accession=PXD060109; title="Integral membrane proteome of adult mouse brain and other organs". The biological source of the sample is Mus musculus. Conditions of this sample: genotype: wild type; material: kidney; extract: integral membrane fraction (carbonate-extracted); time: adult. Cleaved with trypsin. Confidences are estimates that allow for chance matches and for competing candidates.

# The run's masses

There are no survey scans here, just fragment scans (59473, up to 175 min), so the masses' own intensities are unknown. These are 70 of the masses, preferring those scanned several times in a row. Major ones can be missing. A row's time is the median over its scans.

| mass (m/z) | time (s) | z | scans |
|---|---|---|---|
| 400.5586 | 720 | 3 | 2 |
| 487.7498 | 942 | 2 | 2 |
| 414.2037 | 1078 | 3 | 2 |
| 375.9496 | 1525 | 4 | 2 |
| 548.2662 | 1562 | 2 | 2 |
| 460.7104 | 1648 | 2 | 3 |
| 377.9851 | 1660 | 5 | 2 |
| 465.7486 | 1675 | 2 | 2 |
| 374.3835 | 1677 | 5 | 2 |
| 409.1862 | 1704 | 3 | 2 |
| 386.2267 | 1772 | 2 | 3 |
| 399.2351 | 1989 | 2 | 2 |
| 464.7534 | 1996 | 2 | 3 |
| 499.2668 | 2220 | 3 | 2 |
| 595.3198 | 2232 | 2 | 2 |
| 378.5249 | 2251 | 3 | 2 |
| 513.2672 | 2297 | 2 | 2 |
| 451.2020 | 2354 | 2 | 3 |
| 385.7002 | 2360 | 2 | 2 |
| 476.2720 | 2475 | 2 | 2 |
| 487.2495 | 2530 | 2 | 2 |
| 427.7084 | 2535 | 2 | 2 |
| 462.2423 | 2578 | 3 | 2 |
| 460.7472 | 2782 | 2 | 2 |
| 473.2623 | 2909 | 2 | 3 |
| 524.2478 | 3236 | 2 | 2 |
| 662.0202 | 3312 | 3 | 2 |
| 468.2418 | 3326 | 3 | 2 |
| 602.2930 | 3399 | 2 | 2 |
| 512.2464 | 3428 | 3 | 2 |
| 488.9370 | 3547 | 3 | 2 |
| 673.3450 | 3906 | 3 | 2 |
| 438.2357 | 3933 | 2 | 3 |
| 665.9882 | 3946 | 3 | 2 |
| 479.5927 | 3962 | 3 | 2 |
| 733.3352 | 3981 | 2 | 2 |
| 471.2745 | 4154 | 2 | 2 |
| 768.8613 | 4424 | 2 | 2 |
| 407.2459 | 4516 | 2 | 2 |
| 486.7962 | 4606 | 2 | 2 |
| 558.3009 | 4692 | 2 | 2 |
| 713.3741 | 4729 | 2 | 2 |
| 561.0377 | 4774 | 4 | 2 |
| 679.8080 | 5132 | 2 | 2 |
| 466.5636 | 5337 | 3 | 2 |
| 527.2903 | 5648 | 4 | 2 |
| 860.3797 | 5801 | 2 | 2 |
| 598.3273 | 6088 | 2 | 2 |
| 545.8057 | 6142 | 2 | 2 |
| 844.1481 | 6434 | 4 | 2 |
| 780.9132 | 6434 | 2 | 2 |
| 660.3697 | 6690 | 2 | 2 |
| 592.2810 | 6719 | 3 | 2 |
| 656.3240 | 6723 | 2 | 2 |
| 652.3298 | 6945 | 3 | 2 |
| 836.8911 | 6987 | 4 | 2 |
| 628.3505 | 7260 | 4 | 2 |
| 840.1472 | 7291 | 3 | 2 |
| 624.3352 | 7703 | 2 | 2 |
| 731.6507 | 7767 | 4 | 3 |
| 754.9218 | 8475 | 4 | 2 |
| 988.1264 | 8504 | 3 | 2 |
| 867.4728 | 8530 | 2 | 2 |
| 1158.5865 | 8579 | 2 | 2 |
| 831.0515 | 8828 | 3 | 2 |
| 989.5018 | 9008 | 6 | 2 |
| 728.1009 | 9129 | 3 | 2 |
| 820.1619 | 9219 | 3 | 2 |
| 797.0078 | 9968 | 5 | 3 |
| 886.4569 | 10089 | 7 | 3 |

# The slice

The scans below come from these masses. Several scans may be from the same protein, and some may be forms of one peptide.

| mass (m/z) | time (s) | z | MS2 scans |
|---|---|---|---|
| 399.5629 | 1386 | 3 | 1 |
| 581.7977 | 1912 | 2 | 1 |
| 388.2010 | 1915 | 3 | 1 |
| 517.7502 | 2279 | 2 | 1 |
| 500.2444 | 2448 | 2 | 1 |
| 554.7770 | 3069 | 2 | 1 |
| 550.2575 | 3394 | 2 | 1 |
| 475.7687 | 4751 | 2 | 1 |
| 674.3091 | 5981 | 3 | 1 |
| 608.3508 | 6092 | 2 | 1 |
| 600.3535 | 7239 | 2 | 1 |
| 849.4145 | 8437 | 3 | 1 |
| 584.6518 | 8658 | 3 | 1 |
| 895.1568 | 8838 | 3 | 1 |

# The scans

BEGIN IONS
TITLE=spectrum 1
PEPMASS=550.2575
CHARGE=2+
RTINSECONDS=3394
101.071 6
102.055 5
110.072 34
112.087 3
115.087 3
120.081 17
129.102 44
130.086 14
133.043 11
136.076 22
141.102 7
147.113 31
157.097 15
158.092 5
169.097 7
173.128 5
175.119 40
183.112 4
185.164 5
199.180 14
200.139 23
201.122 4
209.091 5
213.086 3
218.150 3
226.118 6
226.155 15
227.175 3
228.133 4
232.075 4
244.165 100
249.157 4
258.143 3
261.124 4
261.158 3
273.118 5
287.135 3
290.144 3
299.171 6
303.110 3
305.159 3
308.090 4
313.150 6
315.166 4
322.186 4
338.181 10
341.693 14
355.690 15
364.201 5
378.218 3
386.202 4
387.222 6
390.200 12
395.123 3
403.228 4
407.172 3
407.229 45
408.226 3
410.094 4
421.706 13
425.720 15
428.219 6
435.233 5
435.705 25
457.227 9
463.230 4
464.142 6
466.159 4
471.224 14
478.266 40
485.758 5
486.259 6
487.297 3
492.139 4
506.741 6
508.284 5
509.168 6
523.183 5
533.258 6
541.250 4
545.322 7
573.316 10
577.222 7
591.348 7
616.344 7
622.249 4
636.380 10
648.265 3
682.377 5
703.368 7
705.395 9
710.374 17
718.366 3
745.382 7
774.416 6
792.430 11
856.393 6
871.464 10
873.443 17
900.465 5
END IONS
Sequence: VGC[Trioxidation]SNIAYPK
P(correct): 0.90
Protein: Sodium/glucose cotransporter 4 (Slc5a9, Q8VDT1)
Peak identities: 129.102 is a2, 130.086 is y1-NH3, 136.076 is imm. Y, 147.113 is y1, 157.097 is b2, 226.155 is y2-H2O, 244.165 is y2, 299.171 is internal NIA, 308.090 is b3, 315.166 is internal SNI, 386.202 is internal SNIA, 390.200 is y3-NH3, 395.123 is b4, 407.229 is y3, 410.094 is internal GC[Trioxidation]SN, 466.159 is internal C[Trioxidation]SNI, 478.266 is y4, 492.139 is b5-NH3, 509.168 is b5, 541.250 is precursor-H2O++, 591.348 is y5, 622.249 is b6, 705.395 is y6, 774.416 is y7-H2O, 792.430 is y7

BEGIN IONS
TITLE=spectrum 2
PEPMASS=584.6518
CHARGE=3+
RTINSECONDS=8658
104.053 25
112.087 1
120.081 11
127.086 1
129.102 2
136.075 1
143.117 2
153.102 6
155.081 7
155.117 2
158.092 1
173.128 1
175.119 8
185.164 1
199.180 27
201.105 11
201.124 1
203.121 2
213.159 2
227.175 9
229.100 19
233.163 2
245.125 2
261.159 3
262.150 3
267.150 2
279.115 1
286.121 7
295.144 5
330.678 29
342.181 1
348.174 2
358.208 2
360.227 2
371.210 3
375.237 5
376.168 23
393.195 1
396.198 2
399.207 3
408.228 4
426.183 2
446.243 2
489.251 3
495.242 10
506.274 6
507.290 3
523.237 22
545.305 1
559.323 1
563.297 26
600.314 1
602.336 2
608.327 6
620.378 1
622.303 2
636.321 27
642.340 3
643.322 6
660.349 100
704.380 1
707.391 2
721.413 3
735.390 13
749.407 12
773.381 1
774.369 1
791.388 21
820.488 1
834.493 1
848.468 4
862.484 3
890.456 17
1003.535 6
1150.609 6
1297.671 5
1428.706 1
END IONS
Sequence: ILPMFFIVMPGMISR
P(correct): 0.99
Protein: Sodium/glucose cotransporter 4 (Slc5a9, Q8VDT1)
Peak identities: 104.053 is imm. M, 112.087 is imm. R-NH3, 120.081 is imm. F, 127.086 is internal PG-CO, 155.081 is internal PG, 158.092 is y1-NH3, 173.128 is internal IS-CO, 175.119 is y1, 185.164 is internal IV-CO, 199.180 is a2, 201.105 is internal PM-CO, 201.124 is internal IS, 213.159 is internal IV, 227.175 is b2, 229.100 is internal PM, 233.163 is internal FI-CO, 245.125 is y2-NH3, 261.159 is internal FI, 262.150 is y2, 267.150 is internal FF-CO, 279.115 is internal MF, 286.121 is internal MPG, 295.144 is internal FF, 330.678 is y6++, 342.181 is internal LPM, 358.208 is y3-NH3, 360.227 is internal FIV, 375.237 is y3, 376.168 is internal PMF, 396.198 is y7++, 399.207 is internal PGMI, 408.228 is internal FFI, 426.183 is internal MFF, 489.251 is y4-NH3, 506.274 is y4, 523.237 is internal PMFF, 563.297 is y5, 602.336 is b5, 636.321 is internal PMFFI, 642.340 is y6-H2O, 643.322 is y6-NH3, 660.349 is y6, 721.413 is a6, 735.390 is internal PMFFIV, 749.407 is b6, 773.381 is y7-H2O, 774.369 is y7-NH3, 791.388 is y7, 834.493 is a7, 862.484 is b7, 890.456 is y8, 1003.535 is y9, 1150.609 is y10, 1297.671 is y11, 1428.706 is y12

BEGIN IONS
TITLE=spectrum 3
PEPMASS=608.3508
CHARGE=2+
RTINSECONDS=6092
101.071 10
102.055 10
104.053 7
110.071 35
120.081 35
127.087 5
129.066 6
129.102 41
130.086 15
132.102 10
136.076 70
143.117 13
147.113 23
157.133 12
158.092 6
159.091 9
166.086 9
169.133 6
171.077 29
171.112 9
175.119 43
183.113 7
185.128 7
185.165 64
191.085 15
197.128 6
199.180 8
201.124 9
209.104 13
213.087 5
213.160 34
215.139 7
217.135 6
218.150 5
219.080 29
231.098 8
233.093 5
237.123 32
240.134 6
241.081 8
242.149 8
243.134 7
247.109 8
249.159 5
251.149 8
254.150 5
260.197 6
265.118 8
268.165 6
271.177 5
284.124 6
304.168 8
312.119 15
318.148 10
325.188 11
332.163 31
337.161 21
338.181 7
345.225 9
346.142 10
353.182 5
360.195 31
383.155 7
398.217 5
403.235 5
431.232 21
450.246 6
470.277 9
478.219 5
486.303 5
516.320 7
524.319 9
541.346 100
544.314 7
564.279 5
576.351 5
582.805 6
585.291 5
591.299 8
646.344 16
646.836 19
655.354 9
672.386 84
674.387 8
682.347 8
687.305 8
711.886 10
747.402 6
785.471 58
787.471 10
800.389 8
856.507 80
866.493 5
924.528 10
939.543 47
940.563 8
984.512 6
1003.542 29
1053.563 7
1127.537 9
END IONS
Sequence: LVM[Oxidation]ALMPVGLR
P(correct): 0.99
Protein: Sodium/glucose cotransporter 4 (Slc5a9, Q8VDT1)
Peak identities: 104.053 is imm. M, 158.092 is y1-NH3, 175.119 is y1, 185.165 is a2, 213.160 is b2, 254.150 is internal PVG, 271.177 is y5++, 318.148 is internal VM[Oxidation]A, 332.163 is internal M[Oxidation]AL, 345.225 is y3, 360.195 is b3, 403.235 is a4, 431.232 is b4, 516.320 is a5, 524.319 is y5-NH3, 541.346 is y5, 544.314 is b5, 576.351 is precursor-CH4SO++, 655.354 is y6-NH3, 672.386 is y6, 785.471 is y7, 856.507 is y8, 939.543 is y9-CH4SO, 1003.542 is y9

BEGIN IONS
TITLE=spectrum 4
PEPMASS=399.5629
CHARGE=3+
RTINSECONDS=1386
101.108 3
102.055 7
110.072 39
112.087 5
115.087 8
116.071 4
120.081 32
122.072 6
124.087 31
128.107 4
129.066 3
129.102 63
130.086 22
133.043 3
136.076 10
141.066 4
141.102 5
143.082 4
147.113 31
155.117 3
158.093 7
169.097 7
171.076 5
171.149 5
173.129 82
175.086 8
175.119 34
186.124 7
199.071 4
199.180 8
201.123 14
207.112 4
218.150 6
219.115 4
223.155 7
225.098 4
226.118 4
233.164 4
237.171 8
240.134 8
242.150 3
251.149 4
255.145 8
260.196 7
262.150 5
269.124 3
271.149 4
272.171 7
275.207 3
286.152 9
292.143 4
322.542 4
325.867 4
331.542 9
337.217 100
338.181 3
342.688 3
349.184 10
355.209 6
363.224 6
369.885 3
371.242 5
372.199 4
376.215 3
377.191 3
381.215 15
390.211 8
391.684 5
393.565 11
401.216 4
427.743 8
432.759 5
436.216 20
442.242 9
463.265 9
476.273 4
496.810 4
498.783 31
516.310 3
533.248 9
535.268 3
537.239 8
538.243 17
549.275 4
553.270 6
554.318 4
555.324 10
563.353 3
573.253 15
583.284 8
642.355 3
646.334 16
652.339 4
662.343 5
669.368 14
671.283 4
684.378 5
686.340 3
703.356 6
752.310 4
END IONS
Sequence: SLAAK[Carbamidomethyl]NLSHAK
P(correct): 0.90
Protein: Sodium/glucose cotransporter 4 (Slc5a9, Q8VDT1) (or a close relative)
Peak identities: 101.108 is imm. K, 110.072 is imm. H, 129.102 is y1-H2O, 130.086 is y1-NH3, 147.113 is y1, 173.129 is a2, 201.123 is b2, 218.150 is y2, 338.181 is y3-NH3, 355.209 is y3, 427.743 is y7++, 442.242 is y4, 463.265 is y8++, 498.783 is y9++, 555.324 is y5, 642.355 is b6, 652.339 is y6-NH3, 669.368 is y6

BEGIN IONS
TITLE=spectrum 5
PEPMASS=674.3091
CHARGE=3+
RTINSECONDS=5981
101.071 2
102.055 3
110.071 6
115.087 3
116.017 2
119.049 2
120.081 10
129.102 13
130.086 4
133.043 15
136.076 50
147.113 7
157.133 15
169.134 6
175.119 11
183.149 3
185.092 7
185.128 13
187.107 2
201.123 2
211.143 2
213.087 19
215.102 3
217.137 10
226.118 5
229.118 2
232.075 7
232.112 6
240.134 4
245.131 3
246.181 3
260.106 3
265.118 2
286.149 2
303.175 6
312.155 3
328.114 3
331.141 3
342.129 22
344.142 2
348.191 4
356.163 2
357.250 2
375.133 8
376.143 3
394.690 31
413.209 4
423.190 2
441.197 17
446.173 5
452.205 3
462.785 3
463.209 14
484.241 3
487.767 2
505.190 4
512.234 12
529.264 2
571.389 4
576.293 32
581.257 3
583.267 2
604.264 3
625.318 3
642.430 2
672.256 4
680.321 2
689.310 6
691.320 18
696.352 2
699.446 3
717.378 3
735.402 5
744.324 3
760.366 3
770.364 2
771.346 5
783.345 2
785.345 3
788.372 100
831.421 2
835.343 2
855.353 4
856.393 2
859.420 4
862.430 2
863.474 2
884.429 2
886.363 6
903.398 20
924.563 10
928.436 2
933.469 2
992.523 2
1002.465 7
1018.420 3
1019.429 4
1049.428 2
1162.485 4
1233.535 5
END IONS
Sequence: ALYPDEVAC[Carbamidomethyl]VDPDIC[Carbamidomethyl]QR
P(correct): 0.99
Protein: Sodium/glucose cotransporter 4 (Slc5a9, Q8VDT1)
Peak identities: 101.071 is imm. Q, 102.055 is imm. E, 133.043 is imm. C(cam), 136.076 is imm. Y, 157.133 is a2, 175.119 is y1, 185.092 is internal PD-CO, 185.128 is b2, 187.107 is internal VD-CO, 201.123 is internal EV-CO, 213.087 is internal PD, 215.102 is internal VD, 229.118 is internal EV, 232.075 is internal AC[Carbamidomethyl], 232.112 is internal C[Carbamidomethyl]V-CO, 260.106 is internal C[Carbamidomethyl]V, 286.149 is y2-NH3, 303.175 is y2, 312.155 is internal VDP, 328.114 is internal DPD, 331.141 is internal VAC[Carbamidomethyl], 342.129 is internal PDE, 348.191 is b3, 375.133 is internal C[Carbamidomethyl]VD, 394.690 is y6++, 441.197 is internal PDEV, 446.173 is internal AC[Carbamidomethyl]VD, 452.205 is y7++, 463.209 is y3, 505.190 is internal YPDE, 512.234 is internal PDEVA, 576.293 is y4, 689.310 is b6, 691.320 is y5, 770.364 is b7-H2O, 771.346 is y6-NH3, 788.372 is b7, 831.421 is a8, 859.420 is b8, 886.363 is y7-NH3, 903.398 is y7, 1002.465 is y8, 1162.485 is y9, 1233.535 is b11
Probable co-eluting peptide: HAM[Oxidation]NLEAVNTYEGTHDIHALILGR, charge 4, m/z 673.59; its peaks: 571.389 is y5, 583.267 is b5, 642.430 is y6, 783.345 is b7

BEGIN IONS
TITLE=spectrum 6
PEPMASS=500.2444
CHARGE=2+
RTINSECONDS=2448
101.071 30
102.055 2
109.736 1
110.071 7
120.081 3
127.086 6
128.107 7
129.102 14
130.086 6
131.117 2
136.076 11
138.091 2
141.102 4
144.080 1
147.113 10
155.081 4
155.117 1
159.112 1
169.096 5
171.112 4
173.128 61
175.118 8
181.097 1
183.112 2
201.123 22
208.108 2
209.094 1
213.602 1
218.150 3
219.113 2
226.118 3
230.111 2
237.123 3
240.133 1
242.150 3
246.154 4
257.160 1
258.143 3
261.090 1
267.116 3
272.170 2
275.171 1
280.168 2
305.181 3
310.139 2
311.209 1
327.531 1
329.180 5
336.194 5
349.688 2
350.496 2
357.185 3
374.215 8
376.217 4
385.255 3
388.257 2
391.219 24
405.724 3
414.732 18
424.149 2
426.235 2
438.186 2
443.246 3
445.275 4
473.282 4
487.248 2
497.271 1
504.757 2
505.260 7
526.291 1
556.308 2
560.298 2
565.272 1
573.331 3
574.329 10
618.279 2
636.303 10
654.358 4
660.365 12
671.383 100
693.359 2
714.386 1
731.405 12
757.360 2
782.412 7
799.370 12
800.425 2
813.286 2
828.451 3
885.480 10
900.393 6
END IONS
Sequence: VTYMEASAK
P(correct): 0.99
Protein: Ras-related protein R-Ras2 (Rras2, P62071)
Peak identities: 102.055 is imm. E, 129.102 is y1-H2O, 130.086 is y1-NH3, 136.076 is imm. Y, 147.113 is y1, 173.128 is a2, 183.112 is b2-H2O, 201.123 is b2, 218.150 is y2, 230.111 is internal ASA, 305.181 is y3, 310.139 is y6-NH3++, 336.194 is a3, 376.217 is y4, 487.248 is y5-H2O, 505.260 is y5, 636.303 is y6, 799.370 is y7
Probable co-eluting peptide: IGPASQGLQK, charge 2, m/z 499.79; its peaks: 171.112 is b2, 275.171 is y2, 388.257 is y3, 426.235 is b5, 445.275 is y4, 573.331 is y5, 660.365 is y6, 731.405 is y7, 828.451 is y8, 885.480 is y9

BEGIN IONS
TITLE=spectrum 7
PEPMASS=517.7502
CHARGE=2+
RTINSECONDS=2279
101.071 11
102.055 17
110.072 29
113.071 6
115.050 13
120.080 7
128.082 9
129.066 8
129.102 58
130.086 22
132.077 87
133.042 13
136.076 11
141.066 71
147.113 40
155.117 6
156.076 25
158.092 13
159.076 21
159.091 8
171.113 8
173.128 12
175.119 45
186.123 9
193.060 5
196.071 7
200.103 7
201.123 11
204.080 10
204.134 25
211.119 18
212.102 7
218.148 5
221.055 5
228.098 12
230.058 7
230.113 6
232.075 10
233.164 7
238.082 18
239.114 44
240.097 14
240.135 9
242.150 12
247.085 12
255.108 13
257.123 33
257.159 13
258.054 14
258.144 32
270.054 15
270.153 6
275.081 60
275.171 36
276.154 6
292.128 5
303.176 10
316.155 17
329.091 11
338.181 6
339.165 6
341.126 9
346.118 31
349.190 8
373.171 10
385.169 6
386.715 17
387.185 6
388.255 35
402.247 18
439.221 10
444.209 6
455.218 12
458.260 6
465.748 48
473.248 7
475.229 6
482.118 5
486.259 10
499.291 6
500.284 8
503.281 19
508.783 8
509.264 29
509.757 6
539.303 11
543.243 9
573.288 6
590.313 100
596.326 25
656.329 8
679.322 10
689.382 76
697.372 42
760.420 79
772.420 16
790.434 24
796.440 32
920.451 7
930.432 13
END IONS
Sequence: NC[Carbamidomethyl]AVSDLQK
P(correct): 0.99
Protein: Sodium/glucose cotransporter 4 (Slc5a9, Q8VDT1)
Peak identities: 101.071 is imm. Q, 129.102 is y1-H2O, 130.086 is y1-NH3, 133.042 is imm. C(cam), 147.113 is y1, 247.085 is a2, 257.159 is y2-H2O, 258.054 is b2-NH3, 258.144 is y2-NH3, 275.081 is b2, 275.171 is y2, 329.091 is b3-NH3, 346.118 is b3, 373.171 is internal AVSD, 388.255 is y3, 444.209 is internal SDLQ, 486.259 is y4-NH3, 503.281 is y4, 573.288 is y5-NH3, 590.313 is y5, 689.382 is y6, 760.420 is y7, 920.451 is y8

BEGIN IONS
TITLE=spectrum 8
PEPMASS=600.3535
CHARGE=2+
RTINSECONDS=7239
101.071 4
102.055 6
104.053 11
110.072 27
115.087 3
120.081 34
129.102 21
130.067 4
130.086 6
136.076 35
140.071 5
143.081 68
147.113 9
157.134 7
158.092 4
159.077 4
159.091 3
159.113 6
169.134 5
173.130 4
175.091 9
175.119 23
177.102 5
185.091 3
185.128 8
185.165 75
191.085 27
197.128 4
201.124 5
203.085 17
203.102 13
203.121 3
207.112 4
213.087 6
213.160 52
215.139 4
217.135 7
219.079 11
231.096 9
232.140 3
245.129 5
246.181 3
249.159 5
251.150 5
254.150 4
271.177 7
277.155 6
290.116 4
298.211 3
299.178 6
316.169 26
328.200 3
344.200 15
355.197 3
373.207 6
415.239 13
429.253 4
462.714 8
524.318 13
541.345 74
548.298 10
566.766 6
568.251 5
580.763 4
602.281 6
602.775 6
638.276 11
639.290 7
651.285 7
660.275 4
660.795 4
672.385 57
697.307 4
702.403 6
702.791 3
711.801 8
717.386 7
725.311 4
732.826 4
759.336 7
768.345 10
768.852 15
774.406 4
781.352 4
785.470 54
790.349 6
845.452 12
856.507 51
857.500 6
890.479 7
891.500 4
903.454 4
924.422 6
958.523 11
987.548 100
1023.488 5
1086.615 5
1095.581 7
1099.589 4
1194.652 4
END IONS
Compared with scan 3, this peptide measures about 15.99 Da lighter. The peaks in common include that scan's b2, y1, y5, y5++, y6, y7 and y8. Shifted by that mass: scan 3's b3 to 344.200, b4 to 415.239, y9 to 987.548.
Sequence: LVMALMPVGLR
P(correct): 0.99
Protein: Sodium/glucose cotransporter 4 (Slc5a9, Q8VDT1)
Peak identities: 104.053 is imm. M, 157.134 is internal AL-CO, 158.092 is y1-NH3, 169.134 is internal PV-CO, 175.091 is internal MA-CO, 175.119 is y1, 185.128 is internal AL, 185.165 is a2, 197.128 is internal PV, 203.085 is internal MA, 213.160 is b2, 217.135 is internal LM-CO, 245.129 is internal LM, 254.150 is internal PVG, 271.177 is y5++, 316.169 is internal MAL, 328.200 is y3-NH3, 344.200 is b3, 415.239 is b4, 524.318 is y5-NH3, 541.345 is y5, 672.385 is y6, 785.470 is y7, 856.507 is y8, 987.548 is y9, 1086.615 is y10

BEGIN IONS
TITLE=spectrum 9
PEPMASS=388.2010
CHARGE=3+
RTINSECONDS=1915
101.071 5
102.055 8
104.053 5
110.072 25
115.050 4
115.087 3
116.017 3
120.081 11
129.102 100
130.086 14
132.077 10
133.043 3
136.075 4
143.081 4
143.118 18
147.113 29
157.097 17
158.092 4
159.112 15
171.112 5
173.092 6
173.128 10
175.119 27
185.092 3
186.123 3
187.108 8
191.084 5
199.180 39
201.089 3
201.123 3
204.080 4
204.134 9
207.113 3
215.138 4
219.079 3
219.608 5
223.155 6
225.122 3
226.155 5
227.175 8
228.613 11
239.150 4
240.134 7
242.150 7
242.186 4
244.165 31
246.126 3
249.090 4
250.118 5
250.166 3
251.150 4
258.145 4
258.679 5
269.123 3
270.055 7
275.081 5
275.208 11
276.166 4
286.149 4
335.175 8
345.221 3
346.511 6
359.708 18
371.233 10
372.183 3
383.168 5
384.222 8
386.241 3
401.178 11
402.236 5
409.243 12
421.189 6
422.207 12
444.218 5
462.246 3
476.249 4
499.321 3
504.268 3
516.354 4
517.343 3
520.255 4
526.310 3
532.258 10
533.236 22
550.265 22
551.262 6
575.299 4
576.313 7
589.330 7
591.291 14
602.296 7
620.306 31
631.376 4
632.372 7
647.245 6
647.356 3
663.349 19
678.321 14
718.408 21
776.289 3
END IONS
Compared with scan 7, the neutral mass is about 128.10 Da heavier. The peaks in common include scan 7's b2 and y1. Moved by the same mass: scan 7's y3 to 516.354 (y4 here), y4 to 631.376 (y5 here), y5 to 718.408 (y6 here).
Sequence: NC[Carbamidomethyl]AVSDLQKK
P(correct): 0.99
Protein: Sodium/glucose cotransporter 4 (Slc5a9, Q8VDT1)
Peak identities: 101.071 is imm. Q, 129.102 is y1-H2O, 130.086 is y1-NH3, 133.043 is imm. C(cam), 147.113 is y1, 250.166 is y4-NH3++, 258.679 is y4++, 275.081 is b2, 275.208 is y2, 359.708 is y6++, 386.241 is y3-NH3, 409.243 is y7++, 499.321 is y4-NH3, 516.354 is y4, 631.376 is y5, 647.245 is b6, 718.408 is y6

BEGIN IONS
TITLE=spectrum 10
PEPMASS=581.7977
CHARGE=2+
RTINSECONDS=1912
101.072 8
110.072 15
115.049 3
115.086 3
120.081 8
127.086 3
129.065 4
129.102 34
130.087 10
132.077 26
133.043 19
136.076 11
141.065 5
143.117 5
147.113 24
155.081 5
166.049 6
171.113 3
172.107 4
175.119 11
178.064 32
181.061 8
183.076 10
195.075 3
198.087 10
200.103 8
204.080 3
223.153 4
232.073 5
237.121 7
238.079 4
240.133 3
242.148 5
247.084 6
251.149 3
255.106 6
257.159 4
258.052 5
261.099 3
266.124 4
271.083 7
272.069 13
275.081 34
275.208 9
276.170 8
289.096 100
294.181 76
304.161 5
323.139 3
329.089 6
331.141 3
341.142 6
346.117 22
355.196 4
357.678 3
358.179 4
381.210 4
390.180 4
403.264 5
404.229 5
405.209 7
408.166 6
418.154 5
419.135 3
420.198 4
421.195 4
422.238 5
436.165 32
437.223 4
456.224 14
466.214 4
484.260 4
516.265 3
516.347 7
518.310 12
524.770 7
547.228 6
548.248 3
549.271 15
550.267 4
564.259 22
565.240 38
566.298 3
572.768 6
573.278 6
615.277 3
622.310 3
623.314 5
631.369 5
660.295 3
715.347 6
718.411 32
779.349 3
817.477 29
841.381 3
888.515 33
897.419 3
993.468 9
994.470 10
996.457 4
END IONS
Same neutral mass as scan 9, at another charge and at about the same time. Shared peaks include scan 9's b2, y1, y2, y4, y5 and y6.
Sequence: NC[Carbamidomethyl]AVSDLQKK
P(correct): 0.99
Protein: Sodium/glucose cotransporter 4 (Slc5a9, Q8VDT1)
Peak identities: 101.072 is imm. Q, 129.102 is y1-H2O, 130.087 is y1-NH3, 133.043 is imm. C(cam), 147.113 is y1, 247.084 is a2, 258.052 is b2-NH3, 275.081 is b2, 275.208 is y2, 329.089 is b3-NH3, 331.141 is internal C[Carbamidomethyl]AV, 346.117 is b3, 403.264 is y3, 516.265 is y9-NH3++, 516.347 is y4, 524.770 is y9++, 573.278 is precursor-NH3++, 631.369 is y5, 718.411 is y6, 817.477 is y7, 888.515 is y8

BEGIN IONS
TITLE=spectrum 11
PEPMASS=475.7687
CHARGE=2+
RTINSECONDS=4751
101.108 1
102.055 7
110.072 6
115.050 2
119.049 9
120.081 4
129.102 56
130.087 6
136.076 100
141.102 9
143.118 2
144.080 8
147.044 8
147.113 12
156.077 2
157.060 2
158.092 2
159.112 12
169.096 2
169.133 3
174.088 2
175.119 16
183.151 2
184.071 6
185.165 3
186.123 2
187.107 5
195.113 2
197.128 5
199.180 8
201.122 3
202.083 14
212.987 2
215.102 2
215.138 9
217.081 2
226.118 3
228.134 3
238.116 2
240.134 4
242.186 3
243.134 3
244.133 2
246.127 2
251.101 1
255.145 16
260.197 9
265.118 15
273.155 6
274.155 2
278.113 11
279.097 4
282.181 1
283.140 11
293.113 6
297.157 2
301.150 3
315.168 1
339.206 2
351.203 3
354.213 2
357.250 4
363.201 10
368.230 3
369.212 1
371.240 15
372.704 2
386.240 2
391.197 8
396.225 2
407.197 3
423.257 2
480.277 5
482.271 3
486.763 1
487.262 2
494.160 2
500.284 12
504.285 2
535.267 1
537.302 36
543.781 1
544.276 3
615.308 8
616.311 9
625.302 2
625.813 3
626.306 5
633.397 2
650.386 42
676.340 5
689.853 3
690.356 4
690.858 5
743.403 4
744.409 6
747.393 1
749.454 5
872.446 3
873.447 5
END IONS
Sequence: GGSVLGGYLK
P(correct): 0.99
Protein: Sodium/glucose cotransporter 4 (Slc5a9, Q8VDT1)
Peak identities: 101.108 is imm. K, 115.050 is b2, 129.102 is y1-H2O, 130.087 is y1-NH3, 136.076 is imm. Y, 147.113 is y1, 174.088 is a3, 184.071 is b3-H2O, 202.083 is b3, 228.134 is internal LGG, 242.186 is y2-H2O, 260.197 is y2, 273.155 is a4, 278.113 is internal GGY, 283.140 is b4-H2O, 301.150 is b4, 391.197 is internal LGGY, 396.225 is b5-H2O, 423.257 is y3, 480.277 is y4, 537.302 is y5, 650.386 is y6, 749.454 is y7
Probable co-eluting peptide: YELIKYDVEKDEPVR, charge 4, m/z 474.75; its peaks: 175.119 is y1, 293.113 is b2, 371.240 is y3, 500.284 is y4, 615.308 is y5, 743.403 is y6, 872.446 is y7

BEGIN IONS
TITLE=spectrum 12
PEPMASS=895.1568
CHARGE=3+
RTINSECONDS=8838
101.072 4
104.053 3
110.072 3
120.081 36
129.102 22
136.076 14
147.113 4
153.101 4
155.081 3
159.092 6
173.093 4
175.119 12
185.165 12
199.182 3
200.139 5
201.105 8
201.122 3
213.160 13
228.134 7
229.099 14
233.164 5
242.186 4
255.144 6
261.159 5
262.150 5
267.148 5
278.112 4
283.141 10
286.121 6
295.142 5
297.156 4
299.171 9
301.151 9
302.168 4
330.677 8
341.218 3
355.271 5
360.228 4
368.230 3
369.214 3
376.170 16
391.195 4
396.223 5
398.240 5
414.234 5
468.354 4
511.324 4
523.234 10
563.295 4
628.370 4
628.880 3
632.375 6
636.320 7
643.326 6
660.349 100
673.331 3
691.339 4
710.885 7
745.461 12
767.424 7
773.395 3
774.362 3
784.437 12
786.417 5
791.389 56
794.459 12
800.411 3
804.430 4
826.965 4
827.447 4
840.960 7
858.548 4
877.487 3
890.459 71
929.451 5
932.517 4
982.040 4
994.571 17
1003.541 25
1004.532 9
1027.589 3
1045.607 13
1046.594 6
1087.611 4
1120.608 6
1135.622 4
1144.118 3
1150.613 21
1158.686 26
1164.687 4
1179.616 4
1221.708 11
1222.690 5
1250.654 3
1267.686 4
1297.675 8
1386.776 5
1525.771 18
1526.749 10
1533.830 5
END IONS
Relative to scan 2, the neutral mass is about 931.52 Da heavier. Shared peaks include scan 2's y5, y6, y6++, y7, y8, y9, y10 and y11. Shifted by that mass: that scan's b2 to 1158.686 (b12 here), b5 to 1533.830 (b15 here).
Sequence: GGSVLGGYLKILPMFFIVMPGMISR
P(correct): 0.99
Protein: Sodium/glucose cotransporter 4 (Slc5a9, Q8VDT1)
Peak identities: 104.053 is imm. M, 120.081 is imm. F, 136.076 is imm. Y, 155.081 is internal PG, 175.119 is y1, 185.165 is internal VL-CO, 201.105 is internal PM-CO, 201.122 is internal IS, 213.160 is internal VL, 229.099 is internal PM, 233.164 is internal FI-CO, 242.186 is internal LK, 261.159 is internal FI, 262.150 is y2, 267.148 is internal FF-CO, 278.112 is internal GGY, 283.141 is b4-H2O, 286.121 is internal MPG, 295.142 is internal FF, 301.151 is b4, 330.677 is y6++, 355.271 is internal LKI, 360.228 is internal FIV, 376.170 is internal PMF, 391.195 is internal LGGY, 396.223 is b5-H2O, 414.234 is b5, 468.354 is internal LKIL, 523.234 is internal PMFF, 563.295 is y5, 628.370 is b13++, 636.320 is internal PMFFI, 643.326 is y6-NH3, 660.349 is y6, 673.331 is b8-H2O, 691.339 is b8, 767.424 is b15++, 774.362 is y7-NH3, 786.417 is b9-H2O, 791.389 is y7, 804.430 is b9, 840.960 is b16++, 890.459 is y8, 932.517 is b10, 1003.541 is y9, 1027.589 is b11-H2O, 1045.607 is b11, 1135.622 is y20++, 1150.613 is y10, 1158.686 is b12, 1297.675 is y11, 1386.776 is b14, 1525.771 is y13, 1533.830 is b15
Probable co-eluting peptide: NLAVLVC[Carbamidomethyl]SSMC[Carbamidomethyl]DIGGIVTPFLVYR, charge 3, m/z 895.46; its peaks: 228.134 is b2, 299.171 is b3, 398.240 is b4, 511.324 is b5, 794.459 is y6, 994.571 is y8

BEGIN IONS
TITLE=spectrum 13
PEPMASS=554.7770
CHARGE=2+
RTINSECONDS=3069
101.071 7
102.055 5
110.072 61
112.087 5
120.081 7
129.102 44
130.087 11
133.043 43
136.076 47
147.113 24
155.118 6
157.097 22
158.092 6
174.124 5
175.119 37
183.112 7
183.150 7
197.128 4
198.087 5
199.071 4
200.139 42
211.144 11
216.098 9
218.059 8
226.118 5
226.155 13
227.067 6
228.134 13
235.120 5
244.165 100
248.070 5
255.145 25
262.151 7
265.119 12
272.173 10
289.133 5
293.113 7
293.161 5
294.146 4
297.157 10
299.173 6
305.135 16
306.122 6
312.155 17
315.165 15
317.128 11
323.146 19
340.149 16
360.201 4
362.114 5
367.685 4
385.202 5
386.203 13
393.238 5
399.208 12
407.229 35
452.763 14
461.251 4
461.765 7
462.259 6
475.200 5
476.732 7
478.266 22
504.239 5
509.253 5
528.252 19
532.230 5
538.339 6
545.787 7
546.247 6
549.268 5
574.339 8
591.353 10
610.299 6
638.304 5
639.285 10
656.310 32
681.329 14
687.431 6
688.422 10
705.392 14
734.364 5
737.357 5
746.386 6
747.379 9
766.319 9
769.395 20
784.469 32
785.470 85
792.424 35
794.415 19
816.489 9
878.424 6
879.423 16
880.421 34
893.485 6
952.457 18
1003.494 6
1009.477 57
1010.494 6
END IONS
Relative to scan 1, the neutral mass is about 9.04 Da heavier. Recurring here: that scan's b2, y1, y2, y3, y4, y5, y6 and y7. Shifted by that mass: that scan's b3 to 317.128.
Sequence: VGC[Carbamidomethyl]SNIAYPK
P(correct): 0.99
Protein: Sodium/glucose cotransporter 4 (Slc5a9, Q8VDT1)
Peak identities: 129.102 is a2, 130.087 is y1-NH3, 133.043 is imm. C(cam), 136.076 is imm. Y, 147.113 is y1, 157.097 is b2, 226.155 is y2-H2O, 244.165 is y2, 289.133 is a3, 299.173 is internal NIA, 317.128 is b3, 362.114 is internal C[Carbamidomethyl]SN, 386.203 is internal SNIA, 407.229 is y3, 475.200 is internal C[Carbamidomethyl]SNI, 476.732 is y8++, 478.266 is y4, 591.353 is y5, 705.392 is y6, 792.424 is y7, 952.457 is y8, 1009.477 is y9
Probable co-eluting peptide: NTVIATGGYGR, charge 2, m/z 554.79; its peaks: 175.119 is y1, 216.098 is b2, 315.165 is b3, 610.299 is y6, 681.329 is y7, 794.415 is y8, 893.485 is y9

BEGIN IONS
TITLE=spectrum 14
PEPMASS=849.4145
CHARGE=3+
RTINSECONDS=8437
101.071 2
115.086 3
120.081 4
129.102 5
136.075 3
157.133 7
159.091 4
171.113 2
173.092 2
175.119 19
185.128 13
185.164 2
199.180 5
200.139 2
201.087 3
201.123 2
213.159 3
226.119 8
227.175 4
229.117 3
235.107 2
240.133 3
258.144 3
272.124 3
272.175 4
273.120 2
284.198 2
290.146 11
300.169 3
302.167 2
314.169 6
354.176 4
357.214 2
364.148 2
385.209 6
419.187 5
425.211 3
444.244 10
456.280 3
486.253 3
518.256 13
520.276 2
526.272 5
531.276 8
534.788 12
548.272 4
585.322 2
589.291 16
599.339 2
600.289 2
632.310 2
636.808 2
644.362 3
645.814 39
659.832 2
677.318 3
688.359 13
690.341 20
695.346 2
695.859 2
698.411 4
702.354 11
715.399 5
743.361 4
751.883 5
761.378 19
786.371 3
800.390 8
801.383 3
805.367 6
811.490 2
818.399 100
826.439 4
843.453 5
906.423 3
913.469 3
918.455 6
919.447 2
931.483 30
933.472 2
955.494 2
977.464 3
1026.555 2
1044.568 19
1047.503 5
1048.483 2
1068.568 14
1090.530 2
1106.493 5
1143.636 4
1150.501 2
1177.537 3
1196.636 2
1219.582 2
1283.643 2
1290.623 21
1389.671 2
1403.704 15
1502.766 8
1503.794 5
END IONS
Sequence: WLWNWFC[Carbamidomethyl]GLSGAPQQALSPAEK
P(correct): 0.99
Protein: Sodium/glucose cotransporter 4 (Slc5a9, Q8VDT1)
Peak identities: 101.071 is imm. Q, 120.081 is imm. F, 129.102 is y1-H2O, 159.091 is imm. W, 258.144 is y2-H2O, 272.175 is a2, 300.169 is b2, 314.169 is y6-NH3++, 444.244 is y4, 486.253 is b3, 526.272 is y10-NH3++, 531.276 is y5, 534.788 is y10++, 600.289 is b4, 644.362 is y6, 715.399 is y7, 786.371 is b5, 826.439 is y8-NH3, 843.453 is y8, 1068.568 is y10, 1150.501 is b8, 1196.636 is y12, 1283.643 is y13
Probable co-eluting peptide: LAEAYEQIEKDLVLLGATAVEDR, charge 3, m/z 849.45; its peaks: 175.119 is y1, 185.128 is b2, 290.146 is y2, 385.209 is b4, 419.187 is y3, 518.256 is y4, 548.272 is b5, 589.291 is y5, 677.318 is b6, 690.341 is y6, 761.378 is y7, 805.367 is b7, 818.399 is y8, 918.455 is b8, 931.483 is y9, 1044.568 is y10, 1047.503 is b9, 1143.636 is y11, 1290.623 is b11, 1403.704 is b12, 1502.766 is b13

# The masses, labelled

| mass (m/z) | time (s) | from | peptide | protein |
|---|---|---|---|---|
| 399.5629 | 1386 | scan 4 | SLAAK[Carbamidomethyl]NLSHAK | Slc5a9 (or a close relative) |
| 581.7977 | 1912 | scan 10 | NC[Carbamidomethyl]AVSDLQKK | Slc5a9 |
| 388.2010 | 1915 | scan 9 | NC[Carbamidomethyl]AVSDLQKK | Slc5a9 |
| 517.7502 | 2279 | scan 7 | NC[Carbamidomethyl]AVSDLQK | Slc5a9 |
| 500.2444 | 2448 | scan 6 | VTYMEASAK | Rras2 |
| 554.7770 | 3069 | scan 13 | VGC[Carbamidomethyl]SNIAYPK | Slc5a9 |
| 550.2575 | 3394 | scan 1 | VGC[Trioxidation]SNIAYPK | Slc5a9 |
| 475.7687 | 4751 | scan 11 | GGSVLGGYLK | Slc5a9 |
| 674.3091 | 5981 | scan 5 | ALYPDEVAC[Carbamidomethyl]VDPDIC[Carbamidomethyl]QR | Slc5a9 |
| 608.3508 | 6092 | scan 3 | LVM[Oxidation]ALMPVGLR | Slc5a9 |
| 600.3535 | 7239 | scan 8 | LVMALMPVGLR | Slc5a9 |
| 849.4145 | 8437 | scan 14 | WLWNWFC[Carbamidomethyl]GLSGAPQQALSPAEK | Slc5a9 |
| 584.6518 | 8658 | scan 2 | ILPMFFIVMPGMISR | Slc5a9 |
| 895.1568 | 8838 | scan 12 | GGSVLGGYLKILPMFFIVMPGMISR | Slc5a9 |

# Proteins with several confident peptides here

- Scans 1, 2, 3, 4, 5, 7, 8, 9, 10, 11, 12, 13 and 14: 10 peptides of Sodium/glucose cotransporter 4 (Slc5a9, Q8VDT1). These scans cover residues 301-353, 359-379, 565-574 and 625-646 of its 685 residues. 1 of the peptides could also come from a close relative.